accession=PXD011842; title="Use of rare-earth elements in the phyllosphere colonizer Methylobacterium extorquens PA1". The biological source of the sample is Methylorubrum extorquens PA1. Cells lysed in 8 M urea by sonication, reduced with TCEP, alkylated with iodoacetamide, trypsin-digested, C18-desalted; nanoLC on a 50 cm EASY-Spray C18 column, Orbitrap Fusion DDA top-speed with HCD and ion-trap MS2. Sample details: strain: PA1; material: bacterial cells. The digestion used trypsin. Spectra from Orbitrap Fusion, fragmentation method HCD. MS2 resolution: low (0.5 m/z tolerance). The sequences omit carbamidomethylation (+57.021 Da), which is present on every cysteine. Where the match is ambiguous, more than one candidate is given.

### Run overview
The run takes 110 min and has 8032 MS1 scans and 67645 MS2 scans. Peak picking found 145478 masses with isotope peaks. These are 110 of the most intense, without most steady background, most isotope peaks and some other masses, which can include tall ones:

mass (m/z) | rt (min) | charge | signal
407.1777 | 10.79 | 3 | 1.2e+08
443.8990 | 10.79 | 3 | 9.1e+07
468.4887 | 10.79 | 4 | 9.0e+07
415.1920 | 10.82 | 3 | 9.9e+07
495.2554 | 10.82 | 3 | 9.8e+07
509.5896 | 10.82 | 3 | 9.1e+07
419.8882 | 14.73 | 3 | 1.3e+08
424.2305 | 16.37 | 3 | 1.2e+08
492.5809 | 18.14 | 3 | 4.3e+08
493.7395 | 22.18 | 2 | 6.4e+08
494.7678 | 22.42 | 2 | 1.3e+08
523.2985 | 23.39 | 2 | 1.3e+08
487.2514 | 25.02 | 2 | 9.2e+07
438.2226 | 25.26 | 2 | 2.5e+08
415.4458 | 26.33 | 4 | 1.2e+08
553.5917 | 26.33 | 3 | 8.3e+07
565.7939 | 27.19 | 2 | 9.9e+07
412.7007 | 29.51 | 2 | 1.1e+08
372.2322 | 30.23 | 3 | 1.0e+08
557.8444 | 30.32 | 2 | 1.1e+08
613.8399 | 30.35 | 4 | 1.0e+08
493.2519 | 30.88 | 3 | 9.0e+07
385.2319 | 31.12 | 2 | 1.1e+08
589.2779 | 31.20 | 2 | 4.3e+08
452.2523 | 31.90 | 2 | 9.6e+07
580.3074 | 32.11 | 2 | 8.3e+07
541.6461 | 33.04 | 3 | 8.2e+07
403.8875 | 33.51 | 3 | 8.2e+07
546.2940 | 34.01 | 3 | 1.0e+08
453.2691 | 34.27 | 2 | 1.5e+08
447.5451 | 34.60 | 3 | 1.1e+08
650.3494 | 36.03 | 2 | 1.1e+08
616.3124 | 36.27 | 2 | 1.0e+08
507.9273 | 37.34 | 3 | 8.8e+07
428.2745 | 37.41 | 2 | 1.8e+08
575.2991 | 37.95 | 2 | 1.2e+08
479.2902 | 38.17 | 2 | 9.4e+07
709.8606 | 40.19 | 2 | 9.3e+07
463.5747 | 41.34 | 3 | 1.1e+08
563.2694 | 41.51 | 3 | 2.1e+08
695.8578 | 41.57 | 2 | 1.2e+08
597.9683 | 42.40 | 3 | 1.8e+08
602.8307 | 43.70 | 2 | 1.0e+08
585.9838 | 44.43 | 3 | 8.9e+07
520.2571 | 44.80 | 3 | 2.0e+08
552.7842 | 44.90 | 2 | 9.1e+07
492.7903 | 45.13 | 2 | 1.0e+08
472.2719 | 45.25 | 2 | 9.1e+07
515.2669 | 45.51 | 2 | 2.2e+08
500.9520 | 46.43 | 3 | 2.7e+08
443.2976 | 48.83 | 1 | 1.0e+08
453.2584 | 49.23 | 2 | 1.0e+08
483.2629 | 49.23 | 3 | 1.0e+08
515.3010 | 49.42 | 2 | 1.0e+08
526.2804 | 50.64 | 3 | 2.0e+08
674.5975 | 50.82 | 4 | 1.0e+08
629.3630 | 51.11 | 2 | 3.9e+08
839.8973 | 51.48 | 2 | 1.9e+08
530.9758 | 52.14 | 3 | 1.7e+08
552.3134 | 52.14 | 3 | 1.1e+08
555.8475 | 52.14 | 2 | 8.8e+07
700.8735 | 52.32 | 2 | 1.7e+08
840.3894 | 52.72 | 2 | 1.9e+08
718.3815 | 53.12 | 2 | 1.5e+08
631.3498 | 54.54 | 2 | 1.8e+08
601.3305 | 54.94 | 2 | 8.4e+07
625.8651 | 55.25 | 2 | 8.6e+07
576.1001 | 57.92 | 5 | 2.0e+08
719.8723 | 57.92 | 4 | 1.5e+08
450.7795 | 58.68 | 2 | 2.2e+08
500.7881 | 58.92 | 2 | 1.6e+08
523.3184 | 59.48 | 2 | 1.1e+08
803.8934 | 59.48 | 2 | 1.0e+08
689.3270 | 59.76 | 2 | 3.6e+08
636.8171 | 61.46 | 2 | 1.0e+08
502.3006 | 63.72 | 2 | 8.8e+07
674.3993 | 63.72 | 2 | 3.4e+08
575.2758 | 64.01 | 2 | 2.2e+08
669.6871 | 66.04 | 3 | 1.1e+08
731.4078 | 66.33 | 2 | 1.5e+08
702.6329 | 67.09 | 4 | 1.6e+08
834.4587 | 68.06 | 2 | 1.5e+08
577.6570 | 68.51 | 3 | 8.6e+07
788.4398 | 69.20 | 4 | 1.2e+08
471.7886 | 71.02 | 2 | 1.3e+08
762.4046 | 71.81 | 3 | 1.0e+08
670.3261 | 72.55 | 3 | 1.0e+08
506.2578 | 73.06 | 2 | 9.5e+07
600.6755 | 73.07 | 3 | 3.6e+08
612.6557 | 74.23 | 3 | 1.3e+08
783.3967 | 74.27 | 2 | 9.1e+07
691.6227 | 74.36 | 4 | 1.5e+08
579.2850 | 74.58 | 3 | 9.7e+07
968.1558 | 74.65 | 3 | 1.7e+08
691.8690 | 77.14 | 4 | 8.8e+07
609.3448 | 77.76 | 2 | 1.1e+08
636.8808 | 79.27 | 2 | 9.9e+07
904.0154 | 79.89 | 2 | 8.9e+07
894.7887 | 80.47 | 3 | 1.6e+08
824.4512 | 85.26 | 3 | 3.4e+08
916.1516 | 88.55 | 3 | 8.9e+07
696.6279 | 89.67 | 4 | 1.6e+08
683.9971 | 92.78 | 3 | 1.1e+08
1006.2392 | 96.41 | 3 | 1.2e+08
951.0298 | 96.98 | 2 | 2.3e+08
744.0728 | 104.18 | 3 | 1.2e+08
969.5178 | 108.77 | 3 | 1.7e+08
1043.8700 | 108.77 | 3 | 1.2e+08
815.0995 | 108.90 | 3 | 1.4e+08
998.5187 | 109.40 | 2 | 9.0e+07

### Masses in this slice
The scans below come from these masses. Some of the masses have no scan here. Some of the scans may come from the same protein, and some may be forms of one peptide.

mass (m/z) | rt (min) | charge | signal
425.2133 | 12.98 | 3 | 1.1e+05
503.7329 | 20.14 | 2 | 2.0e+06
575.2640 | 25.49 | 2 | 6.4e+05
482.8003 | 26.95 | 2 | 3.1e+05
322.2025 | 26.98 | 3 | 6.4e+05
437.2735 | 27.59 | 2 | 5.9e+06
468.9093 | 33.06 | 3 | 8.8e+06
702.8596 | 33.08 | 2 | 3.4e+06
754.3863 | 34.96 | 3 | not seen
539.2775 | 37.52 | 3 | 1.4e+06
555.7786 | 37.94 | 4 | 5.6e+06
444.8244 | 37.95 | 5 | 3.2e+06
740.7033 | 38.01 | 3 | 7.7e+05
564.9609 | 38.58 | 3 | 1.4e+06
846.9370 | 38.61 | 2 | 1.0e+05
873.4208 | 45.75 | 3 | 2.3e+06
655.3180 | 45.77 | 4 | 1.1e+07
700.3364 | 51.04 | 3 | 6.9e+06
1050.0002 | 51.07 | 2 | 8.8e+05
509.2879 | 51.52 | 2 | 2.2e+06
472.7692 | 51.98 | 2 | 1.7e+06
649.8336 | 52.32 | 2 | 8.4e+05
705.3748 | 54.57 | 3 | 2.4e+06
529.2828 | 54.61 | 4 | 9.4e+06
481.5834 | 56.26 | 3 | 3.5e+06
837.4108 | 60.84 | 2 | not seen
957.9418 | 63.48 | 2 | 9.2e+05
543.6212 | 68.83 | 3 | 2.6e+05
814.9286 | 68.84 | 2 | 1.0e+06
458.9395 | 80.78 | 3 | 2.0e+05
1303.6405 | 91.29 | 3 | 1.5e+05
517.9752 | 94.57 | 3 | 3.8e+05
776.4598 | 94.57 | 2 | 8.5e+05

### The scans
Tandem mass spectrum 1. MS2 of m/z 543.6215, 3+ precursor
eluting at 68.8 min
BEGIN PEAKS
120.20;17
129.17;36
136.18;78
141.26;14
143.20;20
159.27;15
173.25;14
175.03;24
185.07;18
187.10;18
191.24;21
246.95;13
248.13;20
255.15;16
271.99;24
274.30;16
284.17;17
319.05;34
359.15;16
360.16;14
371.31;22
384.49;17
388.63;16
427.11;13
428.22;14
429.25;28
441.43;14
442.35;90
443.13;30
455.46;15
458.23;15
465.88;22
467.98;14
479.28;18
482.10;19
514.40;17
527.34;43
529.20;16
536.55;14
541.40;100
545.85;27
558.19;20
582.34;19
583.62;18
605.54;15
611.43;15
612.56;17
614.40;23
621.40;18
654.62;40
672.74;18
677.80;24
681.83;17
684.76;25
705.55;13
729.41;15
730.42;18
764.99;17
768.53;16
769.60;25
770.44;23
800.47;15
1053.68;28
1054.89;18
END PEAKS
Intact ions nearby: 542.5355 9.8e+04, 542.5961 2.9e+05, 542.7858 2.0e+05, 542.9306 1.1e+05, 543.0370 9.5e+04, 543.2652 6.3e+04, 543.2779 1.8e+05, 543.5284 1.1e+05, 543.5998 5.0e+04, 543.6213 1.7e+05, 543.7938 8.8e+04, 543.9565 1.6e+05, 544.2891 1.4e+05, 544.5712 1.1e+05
Candidate: SAVTSGEDDLLVAVPR
ID confidence: very strong
Protein: 4-alpha-glucanotransferase (KEC54_15260, A0AAX3W919, Methylorubrum extorquens)
Ion assignments: 541.40 = y(5) | 442.35 = y(4) | 654.62 = y(6) | 175.03 = y(1) | 614.40 = b(7)-H2O | 371.31 = y(3) | 384.49 = y(7)^2 | 359.15 = b(4) | 159.27 = b(2) | 428.22 = b(5)-H2O

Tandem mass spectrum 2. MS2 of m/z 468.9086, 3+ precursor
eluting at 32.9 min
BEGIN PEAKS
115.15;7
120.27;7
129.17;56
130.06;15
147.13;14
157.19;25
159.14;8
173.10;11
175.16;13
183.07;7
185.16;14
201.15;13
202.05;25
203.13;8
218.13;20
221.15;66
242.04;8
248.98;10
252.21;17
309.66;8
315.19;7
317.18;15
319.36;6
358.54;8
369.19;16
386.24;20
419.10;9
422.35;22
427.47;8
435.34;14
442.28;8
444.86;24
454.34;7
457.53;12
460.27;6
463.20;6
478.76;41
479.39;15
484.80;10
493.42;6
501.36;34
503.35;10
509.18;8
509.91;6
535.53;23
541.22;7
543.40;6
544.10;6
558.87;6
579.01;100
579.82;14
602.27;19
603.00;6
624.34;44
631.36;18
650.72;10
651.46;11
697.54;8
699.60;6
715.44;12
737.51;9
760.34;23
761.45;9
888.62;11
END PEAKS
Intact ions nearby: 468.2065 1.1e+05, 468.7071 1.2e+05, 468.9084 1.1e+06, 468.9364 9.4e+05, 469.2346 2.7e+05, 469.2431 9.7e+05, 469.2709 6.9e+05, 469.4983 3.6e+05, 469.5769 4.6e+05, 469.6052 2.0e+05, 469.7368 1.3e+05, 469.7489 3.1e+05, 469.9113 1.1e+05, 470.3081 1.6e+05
Candidate: SNSDLKEWQVAK
ID confidence: very strong
Protein: PepSY domain-containing protein (KEC54_22350, A0AAX3WCC1, Methylorubrum extorquens)
Ion assignments: 129.17 = y(1)-H2O | 501.36 = y(8)^2 | 202.05 = b(2) | 444.86 = y(7)^2 | 760.34 = y(6) | 218.13 = y(2) | 602.27 = y(10)^2 | 631.36 = y(5) | 317.18 = y(3) | 147.13 = y(1) | 761.45 = y(6) M+1 | 159.14 = W immonium | 558.87 = y(9)^2

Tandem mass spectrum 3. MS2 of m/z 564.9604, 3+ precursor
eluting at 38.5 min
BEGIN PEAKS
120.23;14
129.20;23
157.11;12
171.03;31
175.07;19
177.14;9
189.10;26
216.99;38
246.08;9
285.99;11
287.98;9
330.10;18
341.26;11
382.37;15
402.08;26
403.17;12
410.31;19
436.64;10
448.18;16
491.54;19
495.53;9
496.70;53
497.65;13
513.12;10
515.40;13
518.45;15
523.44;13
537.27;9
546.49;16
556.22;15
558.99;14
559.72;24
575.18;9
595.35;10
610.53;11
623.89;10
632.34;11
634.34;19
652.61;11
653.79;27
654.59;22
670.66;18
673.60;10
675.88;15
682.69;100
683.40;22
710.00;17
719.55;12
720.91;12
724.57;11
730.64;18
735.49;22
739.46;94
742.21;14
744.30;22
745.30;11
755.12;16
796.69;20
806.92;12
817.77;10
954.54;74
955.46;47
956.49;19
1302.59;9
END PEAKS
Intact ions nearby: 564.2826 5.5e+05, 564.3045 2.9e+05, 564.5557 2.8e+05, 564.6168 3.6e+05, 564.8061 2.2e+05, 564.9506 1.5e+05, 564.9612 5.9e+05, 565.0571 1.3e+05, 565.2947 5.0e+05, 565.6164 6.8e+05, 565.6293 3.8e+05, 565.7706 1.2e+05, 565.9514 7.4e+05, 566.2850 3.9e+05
Candidate: TDLGSAGHPDQQVVLR
ID confidence: very strong
Protein: 4-alpha-glucanotransferase (KEC54_15260, A0AAX3W919, Methylorubrum extorquens)
Ion assignments: 682.69 = y(13)^2 | 954.54 = y(8) | 955.46 = y(8) M+1 | 216.99 = b(2) | 653.79 = b(13)^2 or y(12)^2 | 189.10 = a(2) | 796.69 = y(15)^2 | 175.07 = y(1) | 330.10 = b(3) | 546.49 = y(9)^2 | 558.99 = prec-H2O^3 | 157.11 = y(1)-H2O | 610.53 = y(11)^2 | 595.35 = b(12)-H2O^2 | 537.27 = y(9)-H2O^2

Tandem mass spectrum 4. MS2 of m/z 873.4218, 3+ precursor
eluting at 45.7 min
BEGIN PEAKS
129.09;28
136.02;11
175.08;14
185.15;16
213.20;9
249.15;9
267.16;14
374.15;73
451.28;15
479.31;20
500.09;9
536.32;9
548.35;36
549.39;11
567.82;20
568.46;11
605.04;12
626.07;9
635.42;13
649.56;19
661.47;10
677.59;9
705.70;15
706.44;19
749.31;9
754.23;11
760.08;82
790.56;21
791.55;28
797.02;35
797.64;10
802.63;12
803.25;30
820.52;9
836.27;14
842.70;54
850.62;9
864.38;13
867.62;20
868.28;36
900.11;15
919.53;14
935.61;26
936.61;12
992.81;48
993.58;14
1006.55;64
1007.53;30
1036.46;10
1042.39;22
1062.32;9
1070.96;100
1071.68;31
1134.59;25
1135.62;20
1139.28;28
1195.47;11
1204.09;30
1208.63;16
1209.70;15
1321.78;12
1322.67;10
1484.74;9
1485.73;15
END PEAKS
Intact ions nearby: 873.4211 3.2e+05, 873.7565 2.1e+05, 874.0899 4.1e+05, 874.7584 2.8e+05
Candidate: LVEHGVNADTGDLYKSENQPFER
ID confidence: very strong
Protein: PepSY domain-containing protein (KEC54_22350, A0AAX3WCC1, Methylorubrum extorquens)
Ion assignments: 1070.96 = y(19)^2 | 760.08 = y(20)^3 | 1006.55 = y(8) | 842.70 = y(14)^2 | 992.81 = y(17)^2 | 548.35 = y(4) | 1007.53 = y(8) M+1 | 1139.28 = y(20)^2 | 935.61 = y(16)^2 or b(9) | 1134.59 = y(9) | 1042.39 = y(18)^2 | 790.56 = y(6) | 1135.62 = y(9) M+1 | 479.31 = b(4) | 867.62 = prec-H2O^3 | 649.56 = y(10)^2 | 1208.63 = b(12) | 185.15 = a(2) | 451.28 = y(3) | 900.11 = y(15)^2 | 1209.70 = b(12) M+1 | 919.53 = y(7) | 175.08 = y(1) | 635.42 = b(6) | 1321.78 = b(13) | 605.04 = b(12)^2 | 136.02 = Y immonium | 549.39 = y(4) M+1 | 1322.67 = b(13) M+1 | 661.47 = b(13)^2 | 1036.46 = b(10) or b(19)^2 | 850.62 = b(16)^2 | 1484.74 = b(14) | 820.52 = b(8) | 536.32 = b(5) | 213.20 = b(2)

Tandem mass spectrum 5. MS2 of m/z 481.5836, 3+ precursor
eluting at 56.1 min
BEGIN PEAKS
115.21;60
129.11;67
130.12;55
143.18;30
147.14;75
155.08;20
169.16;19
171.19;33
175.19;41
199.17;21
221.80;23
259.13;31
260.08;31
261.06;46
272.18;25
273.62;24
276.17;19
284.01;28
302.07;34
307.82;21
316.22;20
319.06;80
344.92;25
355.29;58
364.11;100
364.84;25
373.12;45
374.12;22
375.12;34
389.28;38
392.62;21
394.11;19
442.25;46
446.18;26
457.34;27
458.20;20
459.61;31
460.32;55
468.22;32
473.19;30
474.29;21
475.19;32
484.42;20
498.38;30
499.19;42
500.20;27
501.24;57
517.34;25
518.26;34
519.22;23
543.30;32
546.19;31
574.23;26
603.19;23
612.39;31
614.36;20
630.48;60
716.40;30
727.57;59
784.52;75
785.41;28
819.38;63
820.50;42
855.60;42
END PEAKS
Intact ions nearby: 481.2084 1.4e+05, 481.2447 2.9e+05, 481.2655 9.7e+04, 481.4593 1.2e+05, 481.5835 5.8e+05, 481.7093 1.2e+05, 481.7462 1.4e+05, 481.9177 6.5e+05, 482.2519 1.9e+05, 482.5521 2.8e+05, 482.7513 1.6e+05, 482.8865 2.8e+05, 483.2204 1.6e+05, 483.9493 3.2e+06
Candidate: SGLRSSQAPPSAER
ID confidence: weak
Protein: Type IV secretion system protein (virB11, A0AAX3WMX3, Methylorubrum extorquens), if the peptide is right
Ion assignments: 364.11 = y(7)^2 | 727.57 = y(7) | 501.24 = b(5) | 855.60 = y(8) | 175.19 = y(1) | 375.12 = y(3) | 716.40 = b(7) | 394.11 = b(8)^2

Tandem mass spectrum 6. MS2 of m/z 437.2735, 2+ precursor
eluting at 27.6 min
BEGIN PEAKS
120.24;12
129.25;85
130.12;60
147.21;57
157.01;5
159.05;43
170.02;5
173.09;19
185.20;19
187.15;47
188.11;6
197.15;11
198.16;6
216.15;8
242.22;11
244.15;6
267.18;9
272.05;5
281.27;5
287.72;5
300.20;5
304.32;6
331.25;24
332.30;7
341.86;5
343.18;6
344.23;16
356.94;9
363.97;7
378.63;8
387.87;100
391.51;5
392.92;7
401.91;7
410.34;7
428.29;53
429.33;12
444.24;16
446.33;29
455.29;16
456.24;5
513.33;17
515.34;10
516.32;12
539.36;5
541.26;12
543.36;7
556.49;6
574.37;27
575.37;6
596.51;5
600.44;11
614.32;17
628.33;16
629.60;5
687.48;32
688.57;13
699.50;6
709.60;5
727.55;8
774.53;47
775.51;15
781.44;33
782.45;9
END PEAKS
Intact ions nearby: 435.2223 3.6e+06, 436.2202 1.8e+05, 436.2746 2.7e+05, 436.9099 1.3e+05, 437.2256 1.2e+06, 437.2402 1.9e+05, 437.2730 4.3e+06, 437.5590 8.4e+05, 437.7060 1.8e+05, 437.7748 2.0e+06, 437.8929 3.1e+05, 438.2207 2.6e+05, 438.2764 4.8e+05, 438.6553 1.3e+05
Candidate: VSLKDAIK
ID confidence: very strong
Protein: PepSY domain-containing protein (KEC54_22350, A0AAX3WCC1, Methylorubrum extorquens)
Ion assignments: 387.87 = y(7)^2 | 147.21 = y(1) | 187.15 = b(2) | 774.53 = y(7) | 159.05 = a(2) | 687.48 = y(6) | 446.33 = y(4) | 574.37 = y(5) | 331.25 = y(3) | 614.32 = b(6) | 344.23 = y(6)^2 | 775.51 = y(7) M+1 | 688.57 = y(6) M+1 | 242.22 = y(2)-H2O | 515.34 = a(5) | 727.55 = b(7) | 543.36 = b(5) | 410.34 = b(4)-H2O | 699.50 = a(7) | 575.37 = y(5) M+1 | 287.72 = y(5)^2 | 300.20 = b(3) | 709.60 = b(7)-H2O | 596.51 = b(6)-H2O

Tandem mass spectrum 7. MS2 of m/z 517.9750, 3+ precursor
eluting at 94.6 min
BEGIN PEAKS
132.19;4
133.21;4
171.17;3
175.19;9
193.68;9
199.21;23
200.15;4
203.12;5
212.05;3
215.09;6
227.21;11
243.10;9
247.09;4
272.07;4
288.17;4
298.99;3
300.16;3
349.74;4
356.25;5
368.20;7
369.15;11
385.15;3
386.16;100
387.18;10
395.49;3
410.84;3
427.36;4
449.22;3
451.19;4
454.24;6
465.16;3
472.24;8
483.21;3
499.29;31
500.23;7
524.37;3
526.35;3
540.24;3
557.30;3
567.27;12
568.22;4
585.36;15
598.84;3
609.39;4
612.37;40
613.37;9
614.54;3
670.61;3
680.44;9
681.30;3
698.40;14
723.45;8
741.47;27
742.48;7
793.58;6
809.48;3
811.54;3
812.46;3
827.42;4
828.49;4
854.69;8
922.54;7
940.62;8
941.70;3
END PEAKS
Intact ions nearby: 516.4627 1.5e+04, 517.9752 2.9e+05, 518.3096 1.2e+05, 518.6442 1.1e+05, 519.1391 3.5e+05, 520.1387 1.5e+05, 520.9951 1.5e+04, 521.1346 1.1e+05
Candidate: ILATEGLLELLPNR
ID confidence: very strong
Protein: GntR family transcriptional regulator (KEC54_26610, A0AAX3WPL5, Methylorubrum extorquens)
Ion assignments: 386.16 = y(3) | 612.37 = y(5) | 499.29 = y(4) | 741.47 = y(6) | 199.21 = a(2) | 585.36 = b(6) | 698.40 = b(7) | 567.27 = b(6)-H2O | 369.15 = y(3)-NH3 | 227.21 = b(2) | 387.18 = y(3) M+1 | 175.19 = y(1) | 613.37 = y(5) M+1 | 193.68 = y(3)^2 | 680.44 = b(7)-H2O or b(13)-H2O^2 | 723.45 = y(6)-H2O | 854.69 = y(7) | 940.62 = b(9) | 368.20 = y(3)-H2O | 742.48 = y(6) M+1 | 922.54 = b(9)-H2O | 500.23 = y(4) M+1 | 349.74 = b(7)^2 | 568.22 = b(6)-H2O M+1 | 941.70 = b(9) M+1 | 811.54 = b(8)

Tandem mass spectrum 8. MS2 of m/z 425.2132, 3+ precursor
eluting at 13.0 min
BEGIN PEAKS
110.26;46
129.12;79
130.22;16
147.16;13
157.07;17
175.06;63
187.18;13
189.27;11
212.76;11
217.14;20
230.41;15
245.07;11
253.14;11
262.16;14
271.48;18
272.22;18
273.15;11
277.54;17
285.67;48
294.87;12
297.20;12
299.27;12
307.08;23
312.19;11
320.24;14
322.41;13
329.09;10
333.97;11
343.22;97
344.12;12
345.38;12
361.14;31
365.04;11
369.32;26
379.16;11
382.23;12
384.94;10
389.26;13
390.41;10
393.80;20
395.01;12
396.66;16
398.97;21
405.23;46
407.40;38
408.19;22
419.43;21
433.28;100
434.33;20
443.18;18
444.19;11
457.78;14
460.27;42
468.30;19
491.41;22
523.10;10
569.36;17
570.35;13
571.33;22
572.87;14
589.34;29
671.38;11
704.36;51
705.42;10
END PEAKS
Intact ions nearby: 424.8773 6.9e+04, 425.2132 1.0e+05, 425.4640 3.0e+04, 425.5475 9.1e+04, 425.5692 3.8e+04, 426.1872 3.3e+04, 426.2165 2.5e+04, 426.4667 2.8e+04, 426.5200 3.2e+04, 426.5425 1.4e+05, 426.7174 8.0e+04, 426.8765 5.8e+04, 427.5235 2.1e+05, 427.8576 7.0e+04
Candidate: RYLHDEVADR
ID confidence: very strong
Protein: GntR family transcriptional regulator (KEC54_26610, A0AAX3WPL5, Methylorubrum extorquens)
Ion assignments: 433.28 = b(3) | 343.22 = b(5)^2 | 129.12 = a(1) | 175.06 = y(1) | 704.36 = y(6) | 285.67 = b(4)^2 | 405.23 = a(3) | 110.26 = H immonium | 460.27 = y(4) | 361.14 = y(3) | 589.34 = y(5) | 217.14 = b(3)^2 | 434.33 = b(3) M+1 | 320.24 = b(2) | 705.42 = y(6) M+1

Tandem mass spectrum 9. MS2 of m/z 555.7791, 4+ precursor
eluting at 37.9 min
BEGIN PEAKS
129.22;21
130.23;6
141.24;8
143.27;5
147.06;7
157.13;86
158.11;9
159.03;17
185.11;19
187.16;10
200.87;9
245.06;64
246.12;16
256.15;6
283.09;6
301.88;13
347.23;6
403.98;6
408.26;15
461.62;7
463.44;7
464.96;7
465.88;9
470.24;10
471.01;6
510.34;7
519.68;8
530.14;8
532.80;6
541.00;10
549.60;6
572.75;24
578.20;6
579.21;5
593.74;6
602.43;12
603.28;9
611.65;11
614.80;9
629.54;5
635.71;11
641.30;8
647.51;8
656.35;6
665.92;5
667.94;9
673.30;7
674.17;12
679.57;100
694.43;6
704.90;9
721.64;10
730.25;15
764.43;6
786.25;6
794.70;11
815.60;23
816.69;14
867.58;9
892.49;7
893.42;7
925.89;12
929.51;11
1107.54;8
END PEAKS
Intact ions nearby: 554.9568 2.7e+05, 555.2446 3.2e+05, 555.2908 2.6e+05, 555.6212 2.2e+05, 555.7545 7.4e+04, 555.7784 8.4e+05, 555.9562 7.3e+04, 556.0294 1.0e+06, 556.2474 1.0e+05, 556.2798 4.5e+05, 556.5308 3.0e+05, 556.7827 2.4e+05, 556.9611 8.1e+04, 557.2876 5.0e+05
Candidate: AIDADFEKADSKNPAHYSIK
ID confidence: very strong
Protein: PepSY domain-containing protein (KEC54_22350, A0AAX3WCC1, Methylorubrum extorquens)
Ion assignments: 679.57 = y(18)^3 | 157.13 = a(2) | 572.75 = y(10)^2 | 815.60 = y(7) | 129.22 = y(1)-H2O | 185.11 = b(2) | 730.25 = y(13)^2 | 408.26 = y(7)^2 | 816.69 = y(7) M+1 | 925.89 = y(16)^2 | 794.70 = y(14)^2 | 929.51 = y(8) | 641.30 = y(17)^3 | 647.51 = y(5) | 510.34 = y(4) | 147.06 = y(1) | 347.23 = y(3) | 694.43 = b(13)-H2O^2 | 665.92 = y(12)^2

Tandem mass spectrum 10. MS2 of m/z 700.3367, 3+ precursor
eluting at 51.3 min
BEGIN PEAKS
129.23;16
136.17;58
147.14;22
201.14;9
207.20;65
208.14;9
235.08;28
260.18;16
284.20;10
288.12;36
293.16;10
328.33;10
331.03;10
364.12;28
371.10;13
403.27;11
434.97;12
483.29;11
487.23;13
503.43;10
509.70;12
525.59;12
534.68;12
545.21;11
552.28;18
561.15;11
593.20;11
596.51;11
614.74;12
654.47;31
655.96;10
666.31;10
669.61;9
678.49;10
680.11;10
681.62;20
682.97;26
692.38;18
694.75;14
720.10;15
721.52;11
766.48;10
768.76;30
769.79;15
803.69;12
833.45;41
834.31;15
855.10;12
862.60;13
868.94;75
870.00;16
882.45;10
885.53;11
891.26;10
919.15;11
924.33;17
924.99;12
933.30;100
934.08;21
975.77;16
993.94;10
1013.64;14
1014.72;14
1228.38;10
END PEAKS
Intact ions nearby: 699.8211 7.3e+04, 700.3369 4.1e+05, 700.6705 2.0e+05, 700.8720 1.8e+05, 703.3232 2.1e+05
Candidate: AYEAEVEREGNAVEYEIK
ID confidence: very strong
Protein: PepSY domain-containing protein (KEC54_22350, A0AAX3WCC1, Methylorubrum extorquens)
Ion assignments: 933.30 = y(16)^2 | 207.20 = a(2) | 136.17 = Y immonium | 654.47 = y(11)^2 | 768.76 = y(13)^2 | 364.12 = b(3) | 235.08 = b(2) | 147.14 = y(1) | 552.28 = y(4) | 260.18 = y(2) | 1014.72 = y(17)^2 | 483.29 = y(8)^2

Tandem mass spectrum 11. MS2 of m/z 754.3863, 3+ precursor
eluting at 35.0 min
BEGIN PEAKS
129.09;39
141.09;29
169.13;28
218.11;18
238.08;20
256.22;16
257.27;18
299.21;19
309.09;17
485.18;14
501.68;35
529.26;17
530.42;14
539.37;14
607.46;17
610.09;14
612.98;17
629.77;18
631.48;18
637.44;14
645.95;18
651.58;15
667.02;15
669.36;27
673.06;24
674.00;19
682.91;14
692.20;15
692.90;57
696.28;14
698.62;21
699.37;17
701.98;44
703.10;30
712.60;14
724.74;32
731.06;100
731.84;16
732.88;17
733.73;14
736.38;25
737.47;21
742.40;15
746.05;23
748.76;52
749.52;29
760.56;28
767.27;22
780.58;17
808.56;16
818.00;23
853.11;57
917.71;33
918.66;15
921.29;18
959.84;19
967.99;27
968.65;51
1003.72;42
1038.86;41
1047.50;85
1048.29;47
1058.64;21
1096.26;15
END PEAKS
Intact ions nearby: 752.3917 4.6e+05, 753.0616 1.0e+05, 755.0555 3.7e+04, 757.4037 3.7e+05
Relative to scan 2, the neutral mass is about 856.43 Da heavier. Recurring here: scan 2's y(2), y(5) and y(6).
Candidate: APSATEATKSNSDLKEWQVAK
ID confidence: very strong
Protein: PepSY domain-containing protein (KEC54_22350, A0AAX3WCC1, Methylorubrum extorquens)
Ion assignments: 731.06 = y(20)^3 | 1047.50 = y(19)^2 | 853.11 = y(15)^2 | 748.76 = prec-H2O^3 | 1003.72 = y(18)^2 | 129.09 = y(1)-H2O | 501.68 = b(15)^3 or y(8)^2 | 917.71 = y(16)^2 | 141.09 = a(2) | 169.13 = b(2) | 760.56 = y(6) | 967.99 = y(17)^2 | 767.27 = y(13)^2 | 698.62 = y(19)^3 | 238.08 = b(3)-H2O | 299.21 = y(3)-H2O or a(4) | 645.95 = y(17)^3 | 218.11 = y(2) | 631.48 = y(5) | 309.09 = b(4)-H2O | 256.22 = b(3) | 742.40 = y(6)-H2O or b(15)-H2O^2

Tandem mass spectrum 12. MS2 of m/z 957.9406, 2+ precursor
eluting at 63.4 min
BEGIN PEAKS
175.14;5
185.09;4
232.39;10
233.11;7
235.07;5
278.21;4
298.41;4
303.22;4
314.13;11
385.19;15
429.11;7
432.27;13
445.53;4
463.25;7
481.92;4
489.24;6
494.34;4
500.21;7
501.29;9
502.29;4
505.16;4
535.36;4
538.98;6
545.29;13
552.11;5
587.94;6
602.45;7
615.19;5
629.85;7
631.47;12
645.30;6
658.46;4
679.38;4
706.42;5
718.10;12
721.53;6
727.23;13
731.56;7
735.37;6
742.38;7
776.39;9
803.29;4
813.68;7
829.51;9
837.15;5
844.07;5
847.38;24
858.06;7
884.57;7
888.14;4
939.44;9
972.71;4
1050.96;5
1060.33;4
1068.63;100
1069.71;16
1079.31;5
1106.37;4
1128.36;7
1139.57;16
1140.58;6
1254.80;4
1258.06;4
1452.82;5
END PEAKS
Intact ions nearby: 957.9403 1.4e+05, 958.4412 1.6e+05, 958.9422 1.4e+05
Candidate: MTDDPTDAPSPELLEAGR
ID confidence: very strong
Protein: Probable GTP-binding protein EngB (engB, A0A1S1P049, Methylorubrum extorquens)
Ion assignments: 1068.63 = y(10) | 847.38 = b(8) | 1069.71 = y(10) M+1 | 1139.57 = y(11) | 545.29 = y(5) | 432.27 = y(4) | 727.23 = y(14)^2 | 718.10 = y(14)-H2O^2 | 232.39 = y(2) | 776.39 = b(7) | 233.11 = b(2) | 463.25 = b(4) | 1128.36 = b(11) | 884.57 = y(8) | 1140.58 = y(11) M+1 | 1452.82 = y(14) | 175.14 = y(1) | 658.46 = y(6) | 303.22 = y(3) | 1254.80 = y(12)

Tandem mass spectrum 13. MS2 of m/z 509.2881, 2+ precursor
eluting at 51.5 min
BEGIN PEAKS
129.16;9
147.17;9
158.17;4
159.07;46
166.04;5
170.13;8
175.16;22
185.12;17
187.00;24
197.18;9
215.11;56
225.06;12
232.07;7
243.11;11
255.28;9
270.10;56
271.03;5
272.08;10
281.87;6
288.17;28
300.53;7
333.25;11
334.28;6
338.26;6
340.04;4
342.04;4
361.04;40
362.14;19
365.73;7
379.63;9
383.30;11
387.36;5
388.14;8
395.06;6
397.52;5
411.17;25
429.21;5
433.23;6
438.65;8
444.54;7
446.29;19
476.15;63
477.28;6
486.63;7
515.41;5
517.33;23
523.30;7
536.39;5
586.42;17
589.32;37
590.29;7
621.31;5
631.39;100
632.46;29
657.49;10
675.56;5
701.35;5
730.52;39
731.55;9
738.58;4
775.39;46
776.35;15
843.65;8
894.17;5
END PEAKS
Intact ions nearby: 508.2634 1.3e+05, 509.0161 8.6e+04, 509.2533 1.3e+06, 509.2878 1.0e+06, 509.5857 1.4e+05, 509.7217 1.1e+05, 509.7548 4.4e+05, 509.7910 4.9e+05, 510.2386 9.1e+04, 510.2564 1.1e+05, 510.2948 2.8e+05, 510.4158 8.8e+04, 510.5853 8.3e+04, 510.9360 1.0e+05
Candidate: SSLVNALTGR
ID confidence: very strong
Protein: Probable GTP-binding protein EngB (engB, A0A1S1P049, Methylorubrum extorquens)
Ion assignments: 631.39 = y(6) | 215.11 = y(2)-NH3 | 270.10 = b(3)-H2O | 730.52 = y(7) | 632.46 = y(6) M+1 | 288.17 = b(3) | 517.33 = y(5) | 175.16 = y(1) or b(2) | 446.29 = y(4) | 333.25 = y(3) | 731.55 = y(7) M+1 | 147.17 = a(2) | 232.07 = y(2) | 365.73 = y(7)^2 | 387.36 = b(4) | 429.21 = y(4)-NH3 | 158.17 = y(1)-NH3

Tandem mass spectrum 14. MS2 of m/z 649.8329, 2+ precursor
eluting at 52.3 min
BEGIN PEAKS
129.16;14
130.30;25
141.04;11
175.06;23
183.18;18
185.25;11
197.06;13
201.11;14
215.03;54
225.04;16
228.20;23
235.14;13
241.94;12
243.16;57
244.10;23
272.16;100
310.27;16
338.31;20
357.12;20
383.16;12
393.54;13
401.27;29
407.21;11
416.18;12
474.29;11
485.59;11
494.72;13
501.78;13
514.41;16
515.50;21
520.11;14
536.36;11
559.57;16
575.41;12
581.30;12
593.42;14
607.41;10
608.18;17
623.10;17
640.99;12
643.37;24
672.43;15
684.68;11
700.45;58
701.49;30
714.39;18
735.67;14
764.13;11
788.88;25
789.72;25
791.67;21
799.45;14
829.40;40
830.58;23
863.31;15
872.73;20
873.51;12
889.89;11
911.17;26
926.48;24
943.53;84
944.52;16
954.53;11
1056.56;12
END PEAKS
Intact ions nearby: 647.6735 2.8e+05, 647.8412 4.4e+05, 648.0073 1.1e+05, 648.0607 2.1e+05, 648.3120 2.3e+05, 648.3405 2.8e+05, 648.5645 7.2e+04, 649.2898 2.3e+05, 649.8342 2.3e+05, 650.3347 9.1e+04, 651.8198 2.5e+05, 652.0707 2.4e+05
Candidate: ELINEGELEPR
ID confidence: very strong
Protein: GntR family transcriptional regulator (KEC54_26610, A0AAX3WPL5, Methylorubrum extorquens)
Ion assignments: 272.16 = y(2) | 943.53 = y(8) | 700.45 = y(6) | 243.16 = b(2) | 215.03 = a(2) | 829.40 = y(7) | 701.49 = y(6) M+1 | 401.27 = y(3) | 926.48 = y(8)-NH3 | 643.37 = y(5) | 175.06 = y(1) | 830.58 = y(7) M+1 | 338.31 = b(3)-H2O | 944.52 = y(8) M+1 | 514.41 = y(4) | 1056.56 = y(9) | 581.30 = b(5)-H2O | 640.99 = prec-H2O^2

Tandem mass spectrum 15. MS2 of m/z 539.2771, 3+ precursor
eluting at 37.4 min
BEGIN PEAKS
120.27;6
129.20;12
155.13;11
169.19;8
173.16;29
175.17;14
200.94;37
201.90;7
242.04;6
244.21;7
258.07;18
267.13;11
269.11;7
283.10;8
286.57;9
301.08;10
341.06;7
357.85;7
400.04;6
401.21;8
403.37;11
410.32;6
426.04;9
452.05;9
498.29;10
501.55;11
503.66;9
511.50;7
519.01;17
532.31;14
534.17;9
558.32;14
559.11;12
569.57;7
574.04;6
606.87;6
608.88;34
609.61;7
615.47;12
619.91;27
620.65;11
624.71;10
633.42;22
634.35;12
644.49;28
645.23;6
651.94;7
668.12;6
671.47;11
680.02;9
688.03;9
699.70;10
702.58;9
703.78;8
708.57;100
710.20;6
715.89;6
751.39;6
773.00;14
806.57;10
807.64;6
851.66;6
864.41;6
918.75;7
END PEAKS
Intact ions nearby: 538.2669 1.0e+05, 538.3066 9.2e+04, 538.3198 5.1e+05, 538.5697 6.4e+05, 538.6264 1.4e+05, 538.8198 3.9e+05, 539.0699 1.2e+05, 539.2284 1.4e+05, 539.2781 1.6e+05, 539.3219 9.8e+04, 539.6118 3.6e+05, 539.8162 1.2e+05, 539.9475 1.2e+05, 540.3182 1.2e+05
Candidate: AEGAATLSFGGRPPER
ID confidence: very strong
Protein: Uncharacterized protein (TK0001_0829, A0A2N9AJB0, Methylorubrum extorquens)
Ion assignments: 708.57 = y(14)^2 | 608.88 = y(11)^2 | 173.16 = a(2) | 644.49 = y(12)^2 | 258.07 = b(3) | 773.00 = y(15)^2 | 558.32 = y(10)^2 | 175.17 = y(1) | 498.29 = y(4) | 680.02 = y(13)^2 | 401.21 = y(3) | 751.39 = y(7)-NH3 | 120.27 = F immonium | 400.04 = b(5)

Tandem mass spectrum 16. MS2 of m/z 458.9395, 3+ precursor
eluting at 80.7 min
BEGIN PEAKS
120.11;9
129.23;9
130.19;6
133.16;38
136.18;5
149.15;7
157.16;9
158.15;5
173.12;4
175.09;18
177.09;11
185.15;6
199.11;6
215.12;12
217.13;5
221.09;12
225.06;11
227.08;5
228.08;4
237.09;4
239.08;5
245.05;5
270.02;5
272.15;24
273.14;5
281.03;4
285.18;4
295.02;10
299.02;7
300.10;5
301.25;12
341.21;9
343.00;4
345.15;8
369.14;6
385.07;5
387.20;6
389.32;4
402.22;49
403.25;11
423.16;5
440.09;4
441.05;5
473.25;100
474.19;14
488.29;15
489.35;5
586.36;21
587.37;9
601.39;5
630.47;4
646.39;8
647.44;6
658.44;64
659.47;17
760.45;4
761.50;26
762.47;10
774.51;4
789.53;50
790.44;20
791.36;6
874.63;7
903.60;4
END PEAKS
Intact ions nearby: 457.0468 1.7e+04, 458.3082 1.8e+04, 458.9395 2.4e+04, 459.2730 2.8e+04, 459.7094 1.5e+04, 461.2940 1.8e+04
Candidate: RLAFLGMIAGLGR
ID confidence: very strong
Protein: 4-alpha-glucanotransferase (KEC54_15260, A0AAX3W919, Methylorubrum extorquens)
Ion assignments: 473.25 = y(5) | 658.44 = b(6) | 789.53 = b(7) | 402.22 = y(4) | 586.36 = y(6) | 790.44 = b(7) M+1 | 175.09 = y(1) | 659.47 = b(6) M+1 | 488.29 = b(4) | 474.19 = y(5) M+1 | 301.25 = b(5)^2 | 215.12 = y(2)-NH3 | 403.25 = y(4) M+1 | 587.37 = y(6) M+1 | 120.11 = F immonium | 157.16 = y(1)-H2O | 341.21 = b(3) | 345.15 = y(3) | 489.35 = b(4) M+1 | 601.39 = b(5) | 173.12 = y(3)^2 | 774.51 = y(8)

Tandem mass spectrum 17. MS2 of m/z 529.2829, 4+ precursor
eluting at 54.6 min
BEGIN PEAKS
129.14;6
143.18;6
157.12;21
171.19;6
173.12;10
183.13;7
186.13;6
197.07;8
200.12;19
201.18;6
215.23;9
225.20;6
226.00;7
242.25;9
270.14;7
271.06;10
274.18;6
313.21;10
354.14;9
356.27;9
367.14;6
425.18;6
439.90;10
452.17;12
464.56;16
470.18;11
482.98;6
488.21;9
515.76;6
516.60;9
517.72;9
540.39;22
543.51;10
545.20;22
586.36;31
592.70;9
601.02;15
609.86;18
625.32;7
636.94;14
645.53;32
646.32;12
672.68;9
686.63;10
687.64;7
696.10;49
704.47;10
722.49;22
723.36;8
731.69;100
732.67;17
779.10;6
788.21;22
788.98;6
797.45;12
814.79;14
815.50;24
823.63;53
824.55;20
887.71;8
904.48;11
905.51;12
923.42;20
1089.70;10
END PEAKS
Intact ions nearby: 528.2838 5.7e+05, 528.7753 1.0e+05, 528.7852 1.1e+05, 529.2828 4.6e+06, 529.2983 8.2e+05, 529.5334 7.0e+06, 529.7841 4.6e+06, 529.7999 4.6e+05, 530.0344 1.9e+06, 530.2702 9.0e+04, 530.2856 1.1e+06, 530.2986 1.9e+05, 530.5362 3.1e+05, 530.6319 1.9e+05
Candidate: VGLAQAIATAEGKAEGEEKGGK
ID confidence: very strong
Protein: PepSY domain-containing protein (KEC54_22350, A0AAX3WCC1, Methylorubrum extorquens)
Ion assignments: 731.69 = y(15)^2 | 823.63 = y(17)^2 | 696.10 = y(14)^2 | 645.53 = y(13)^2 | 788.21 = y(16)^2 | 545.20 = y(11)^2 | 540.39 = b(6) | 722.49 = y(15)-H2O^2 | 157.12 = b(2) | 923.42 = y(19)^2 | 609.86 = y(12)^2 | 464.56 = y(14)^3 | 601.02 = y(12)-H2O^2 | 904.48 = y(9) | 704.47 = y(7) | 1089.70 = y(11) | 242.25 = a(3) | 672.68 = y(21)^3 | 488.21 = y(15)^3 | 887.71 = y(18)^2 | 270.14 = b(3) | 779.10 = y(16)-H2O^2 | 186.13 = y(2)-H2O

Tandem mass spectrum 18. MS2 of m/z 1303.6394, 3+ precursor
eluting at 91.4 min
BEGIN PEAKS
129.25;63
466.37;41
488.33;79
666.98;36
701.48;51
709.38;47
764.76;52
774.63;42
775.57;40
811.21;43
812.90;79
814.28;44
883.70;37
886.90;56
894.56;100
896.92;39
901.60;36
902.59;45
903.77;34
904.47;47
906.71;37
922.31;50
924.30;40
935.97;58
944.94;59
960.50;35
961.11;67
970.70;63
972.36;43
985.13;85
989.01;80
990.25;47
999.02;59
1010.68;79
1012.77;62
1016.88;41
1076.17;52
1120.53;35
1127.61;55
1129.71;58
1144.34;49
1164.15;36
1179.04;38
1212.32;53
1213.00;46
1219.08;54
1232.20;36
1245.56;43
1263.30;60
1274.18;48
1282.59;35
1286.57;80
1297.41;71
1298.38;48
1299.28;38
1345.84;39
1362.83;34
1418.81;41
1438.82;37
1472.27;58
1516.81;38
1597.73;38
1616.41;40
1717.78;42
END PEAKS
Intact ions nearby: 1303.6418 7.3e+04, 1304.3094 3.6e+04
Candidate: no reliable match

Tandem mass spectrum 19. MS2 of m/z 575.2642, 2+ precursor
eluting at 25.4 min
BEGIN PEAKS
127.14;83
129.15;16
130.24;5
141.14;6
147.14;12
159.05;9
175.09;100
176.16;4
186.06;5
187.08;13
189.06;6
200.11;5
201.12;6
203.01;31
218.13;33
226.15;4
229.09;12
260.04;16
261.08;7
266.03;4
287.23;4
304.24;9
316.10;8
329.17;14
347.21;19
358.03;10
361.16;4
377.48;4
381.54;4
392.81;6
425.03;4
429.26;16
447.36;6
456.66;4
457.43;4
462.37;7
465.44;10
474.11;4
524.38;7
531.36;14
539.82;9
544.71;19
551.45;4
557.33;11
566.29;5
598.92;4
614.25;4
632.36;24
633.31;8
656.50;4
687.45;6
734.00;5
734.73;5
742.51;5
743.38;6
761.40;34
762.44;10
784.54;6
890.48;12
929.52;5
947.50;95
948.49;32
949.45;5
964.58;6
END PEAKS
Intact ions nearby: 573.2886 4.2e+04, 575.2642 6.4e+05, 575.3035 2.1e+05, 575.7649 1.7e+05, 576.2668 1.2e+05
Candidate: AMGEETNLER
ID confidence: very strong
Protein: 4-alpha-glucanotransferase (KEC54_15260, A0AAX3W919, Methylorubrum extorquens)
Ion assignments: 175.09 = a(2) or y(1) | 947.50 = y(8) | 761.40 = y(6) | 948.49 = y(8) M+1 | 203.01 = b(2) | 632.36 = y(5) | 260.04 = b(3) | 531.36 = y(4) | 890.48 = y(7) | 762.44 = y(6) M+1 | 465.44 = y(8)-H2O^2 | 539.82 = y(9)^2 | 304.24 = y(2) | 633.31 = y(5) M+1 | 743.38 = y(6)-H2O | 929.52 = y(8)-H2O | 566.29 = prec-H2O^2 | 287.23 = y(2)-NH3 | 361.16 = a(4) | 614.25 = y(5)-H2O

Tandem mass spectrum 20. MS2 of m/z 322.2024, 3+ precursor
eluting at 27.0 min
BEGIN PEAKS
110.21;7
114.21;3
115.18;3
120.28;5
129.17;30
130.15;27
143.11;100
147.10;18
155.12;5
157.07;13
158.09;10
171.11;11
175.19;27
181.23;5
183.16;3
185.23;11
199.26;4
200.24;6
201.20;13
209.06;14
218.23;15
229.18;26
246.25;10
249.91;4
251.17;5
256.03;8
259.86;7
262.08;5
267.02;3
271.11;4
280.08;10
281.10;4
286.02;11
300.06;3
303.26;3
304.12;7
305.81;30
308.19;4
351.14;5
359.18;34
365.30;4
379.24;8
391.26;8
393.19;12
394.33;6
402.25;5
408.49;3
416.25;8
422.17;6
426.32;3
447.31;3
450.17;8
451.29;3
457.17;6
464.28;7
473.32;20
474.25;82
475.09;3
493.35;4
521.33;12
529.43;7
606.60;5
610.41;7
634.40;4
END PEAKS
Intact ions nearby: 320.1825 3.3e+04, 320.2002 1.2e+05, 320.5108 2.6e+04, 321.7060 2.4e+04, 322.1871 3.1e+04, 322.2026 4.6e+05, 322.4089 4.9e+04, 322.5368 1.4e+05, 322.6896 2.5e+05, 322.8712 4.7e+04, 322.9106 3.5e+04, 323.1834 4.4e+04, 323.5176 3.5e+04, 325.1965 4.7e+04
Candidate: IAGIHAALAK
ID confidence: very strong
Protein: Probable GTP-binding protein EngB (engB, A0A1S1P049, Methylorubrum extorquens)
Ion assignments: 474.25 = b(5)-H2O | 129.17 = y(1)-H2O | 305.81 = y(6)^2 | 473.32 = y(5) | 147.10 = y(1) | 218.23 = y(2) | 157.07 = a(2) | 201.20 = y(2)-NH3 | 185.23 = b(2) | 610.41 = y(6) | 402.25 = y(4) | 634.40 = b(7) | 475.09 = b(5)-H2O M+1

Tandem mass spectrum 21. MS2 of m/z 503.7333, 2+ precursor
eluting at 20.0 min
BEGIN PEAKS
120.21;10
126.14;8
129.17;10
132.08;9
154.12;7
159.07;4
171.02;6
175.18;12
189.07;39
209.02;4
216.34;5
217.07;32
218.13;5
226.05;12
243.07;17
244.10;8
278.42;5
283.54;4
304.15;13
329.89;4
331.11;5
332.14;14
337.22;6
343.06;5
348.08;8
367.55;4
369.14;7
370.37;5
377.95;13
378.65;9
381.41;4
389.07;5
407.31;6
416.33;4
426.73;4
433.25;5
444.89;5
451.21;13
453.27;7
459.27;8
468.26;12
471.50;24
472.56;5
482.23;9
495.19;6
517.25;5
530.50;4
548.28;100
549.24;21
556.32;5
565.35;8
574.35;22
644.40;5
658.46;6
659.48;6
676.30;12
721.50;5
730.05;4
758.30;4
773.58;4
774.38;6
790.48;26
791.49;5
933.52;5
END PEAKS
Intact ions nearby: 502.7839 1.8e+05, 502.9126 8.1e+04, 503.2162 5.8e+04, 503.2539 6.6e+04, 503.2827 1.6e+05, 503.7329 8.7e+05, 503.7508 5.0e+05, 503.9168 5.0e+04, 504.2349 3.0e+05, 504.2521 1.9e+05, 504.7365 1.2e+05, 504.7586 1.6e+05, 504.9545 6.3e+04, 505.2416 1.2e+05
Against scan 4, the neutral mass is about 1611.79 Da lighter. Shared peaks include scan 4's y(1), y(3), y(4) and y(6).
Candidate: SENQPFER
ID confidence: very strong
Protein: PepSY domain-containing protein (KEC54_22350, A0AAX3WCC1, Methylorubrum extorquens)
Ion assignments: 548.28 = y(4) | 189.07 = a(2) | 217.07 = b(2) | 790.48 = y(6) | 549.24 = y(4) M+1 | 451.21 = y(3) | 304.15 = y(2) | 676.30 = y(5) | 175.18 = y(1) | 120.21 = F immonium | 459.27 = b(4) | 331.11 = b(3) | 556.32 = b(5) | 791.49 = y(6) M+1 | 433.25 = y(3)-H2O

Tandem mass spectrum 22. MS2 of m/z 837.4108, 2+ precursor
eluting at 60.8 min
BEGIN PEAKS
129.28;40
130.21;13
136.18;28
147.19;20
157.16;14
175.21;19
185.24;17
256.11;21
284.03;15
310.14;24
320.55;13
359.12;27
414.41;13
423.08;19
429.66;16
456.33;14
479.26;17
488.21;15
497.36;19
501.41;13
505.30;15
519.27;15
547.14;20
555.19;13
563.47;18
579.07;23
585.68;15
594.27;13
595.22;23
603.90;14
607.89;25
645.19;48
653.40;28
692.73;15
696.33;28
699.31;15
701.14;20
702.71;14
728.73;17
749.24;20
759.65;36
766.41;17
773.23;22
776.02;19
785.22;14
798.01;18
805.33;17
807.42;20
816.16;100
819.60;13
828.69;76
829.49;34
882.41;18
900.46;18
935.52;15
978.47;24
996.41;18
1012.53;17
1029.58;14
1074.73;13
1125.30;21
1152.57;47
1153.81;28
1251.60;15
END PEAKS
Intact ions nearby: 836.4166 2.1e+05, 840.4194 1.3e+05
Candidate: [Carbamyl]-LVEHGVNADTGDLYK
ID confidence: moderate
Protein: PepSY domain-containing protein (KEC54_22350, A0AAX3WCC1, Methylorubrum extorquens), if the peptide is right
Ion assignments: 828.69 = prec-H2O^2 | 645.19 = y(12)^2 | 1152.57 = y(11) | 759.65 = y(14)^2 | 696.33 = y(6) | 136.18 = Y immonium | 978.47 = b(9) | 310.14 = y(2) | 595.22 = y(5) | 256.11 = b(2) | 147.19 = y(1) | 423.08 = y(3) | 996.41 = y(9) | 882.41 = y(8) | 1251.60 = b(12) | 157.16 = b(1)

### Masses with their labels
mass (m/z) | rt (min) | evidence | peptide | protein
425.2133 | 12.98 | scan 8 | RYLHDEVADR | GntR family transcriptional regulator (A0AAX3WPL5)
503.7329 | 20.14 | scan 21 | SENQPFER | PepSY domain-containing protein (A0AAX3WCC1)
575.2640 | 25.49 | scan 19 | AMGEETNLER | 4-alpha-glucanotransferase (A0AAX3W919)
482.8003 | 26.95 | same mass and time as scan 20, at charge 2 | IAGIHAALAK | engB
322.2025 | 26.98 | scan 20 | IAGIHAALAK | engB
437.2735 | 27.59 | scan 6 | VSLKDAIK | PepSY domain-containing protein (A0AAX3WCC1)
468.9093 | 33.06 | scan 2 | SNSDLKEWQVAK | PepSY domain-containing protein (A0AAX3WCC1)
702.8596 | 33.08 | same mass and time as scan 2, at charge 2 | SNSDLKEWQVAK | PepSY domain-containing protein (A0AAX3WCC1)
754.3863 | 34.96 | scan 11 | APSATEATKSNSDLKEWQVAK | PepSY domain-containing protein (A0AAX3WCC1)
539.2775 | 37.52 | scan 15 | AEGAATLSFGGRPPER | Uncharacterized protein (A0A2N9AJB0)
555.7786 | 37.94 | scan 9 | AIDADFEKADSKNPAHYSIK | PepSY domain-containing protein (A0AAX3WCC1)
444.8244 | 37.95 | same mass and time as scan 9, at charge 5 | AIDADFEKADSKNPAHYSIK | PepSY domain-containing protein (A0AAX3WCC1)
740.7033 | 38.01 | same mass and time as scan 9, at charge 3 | AIDADFEKADSKNPAHYSIK | PepSY domain-containing protein (A0AAX3WCC1)
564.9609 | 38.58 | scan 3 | TDLGSAGHPDQQVVLR | 4-alpha-glucanotransferase (A0AAX3W919)
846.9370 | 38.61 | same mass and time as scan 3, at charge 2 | TDLGSAGHPDQQVVLR | 4-alpha-glucanotransferase (A0AAX3W919)
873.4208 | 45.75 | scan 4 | LVEHGVNADTGDLYKSENQPFER | PepSY domain-containing protein (A0AAX3WCC1)
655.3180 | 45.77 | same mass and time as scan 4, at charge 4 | LVEHGVNADTGDLYKSENQPFER | PepSY domain-containing protein (A0AAX3WCC1)
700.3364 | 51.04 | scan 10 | AYEAEVEREGNAVEYEIK | PepSY domain-containing protein (A0AAX3WCC1)
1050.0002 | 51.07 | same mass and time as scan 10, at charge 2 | AYEAEVEREGNAVEYEIK | PepSY domain-containing protein (A0AAX3WCC1)
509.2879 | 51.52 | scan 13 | SSLVNALTGR | engB
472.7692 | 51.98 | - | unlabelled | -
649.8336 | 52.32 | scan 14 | ELINEGELEPR | GntR family transcriptional regulator (A0AAX3WPL5)
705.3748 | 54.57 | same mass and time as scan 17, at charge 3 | VGLAQAIATAEGKAEGEEKGGK | PepSY domain-containing protein (A0AAX3WCC1)
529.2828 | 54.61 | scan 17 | VGLAQAIATAEGKAEGEEKGGK | PepSY domain-containing protein (A0AAX3WCC1)
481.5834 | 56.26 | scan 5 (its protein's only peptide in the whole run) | SGLRSSQAPPSAER (uncertain) | virB11, if the peptide is right (rests on one peptide)
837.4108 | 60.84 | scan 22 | [Carbamyl]-LVEHGVNADTGDLYK (uncertain) | PepSY domain-containing protein (A0AAX3WCC1), if the peptide is right
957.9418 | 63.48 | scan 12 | MTDDPTDAPSPELLEAGR | engB
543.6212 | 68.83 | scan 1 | SAVTSGEDDLLVAVPR | 4-alpha-glucanotransferase (A0AAX3W919)
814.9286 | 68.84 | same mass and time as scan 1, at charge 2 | SAVTSGEDDLLVAVPR | 4-alpha-glucanotransferase (A0AAX3W919)
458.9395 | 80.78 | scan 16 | RLAFLGMIAGLGR | 4-alpha-glucanotransferase (A0AAX3W919)
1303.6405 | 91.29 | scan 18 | unlabelled | -
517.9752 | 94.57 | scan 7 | ILATEGLLELLPNR | GntR family transcriptional regulator (A0AAX3WPL5)
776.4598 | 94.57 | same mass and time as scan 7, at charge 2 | ILATEGLLELLPNR | GntR family transcriptional regulator (A0AAX3WPL5)

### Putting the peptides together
- Scans 1, 3, 16 and 19: 4 peptides of 4-alpha-glucanotransferase (KEC54_15260, A0AAX3W919, Methylorubrum extorquens). These scans cover residues 921-930, 1235-1250, 1453-1465 and 1568-1583 of its 1646 residues.
- Scans 2, 4, 6, 9, 10, 11, 17 and 21: 8 peptides of PepSY domain-containing protein (KEC54_22350, A0AAX3WCC1, Methylorubrum extorquens). These scans cover residues 39-59, 63-104, 112-134, 149-156 and 167-184 of its 205 residues. Scan 22 may belong here too.
- Scans 7, 8 and 14: 3 peptides of GntR family transcriptional regulator (KEC54_26610, A0AAX3WPL5, Methylorubrum extorquens). These scans cover residues 13-22, 25-35 and 60-73 of its 230 residues.
- Scans 12, 13 and 20: 3 peptides of Probable GTP-binding protein EngB (engB, A0A1S1P049, Methylorubrum extorquens). These scans cover residues 1-18, 56-65 and 175-184 of its 219 residues.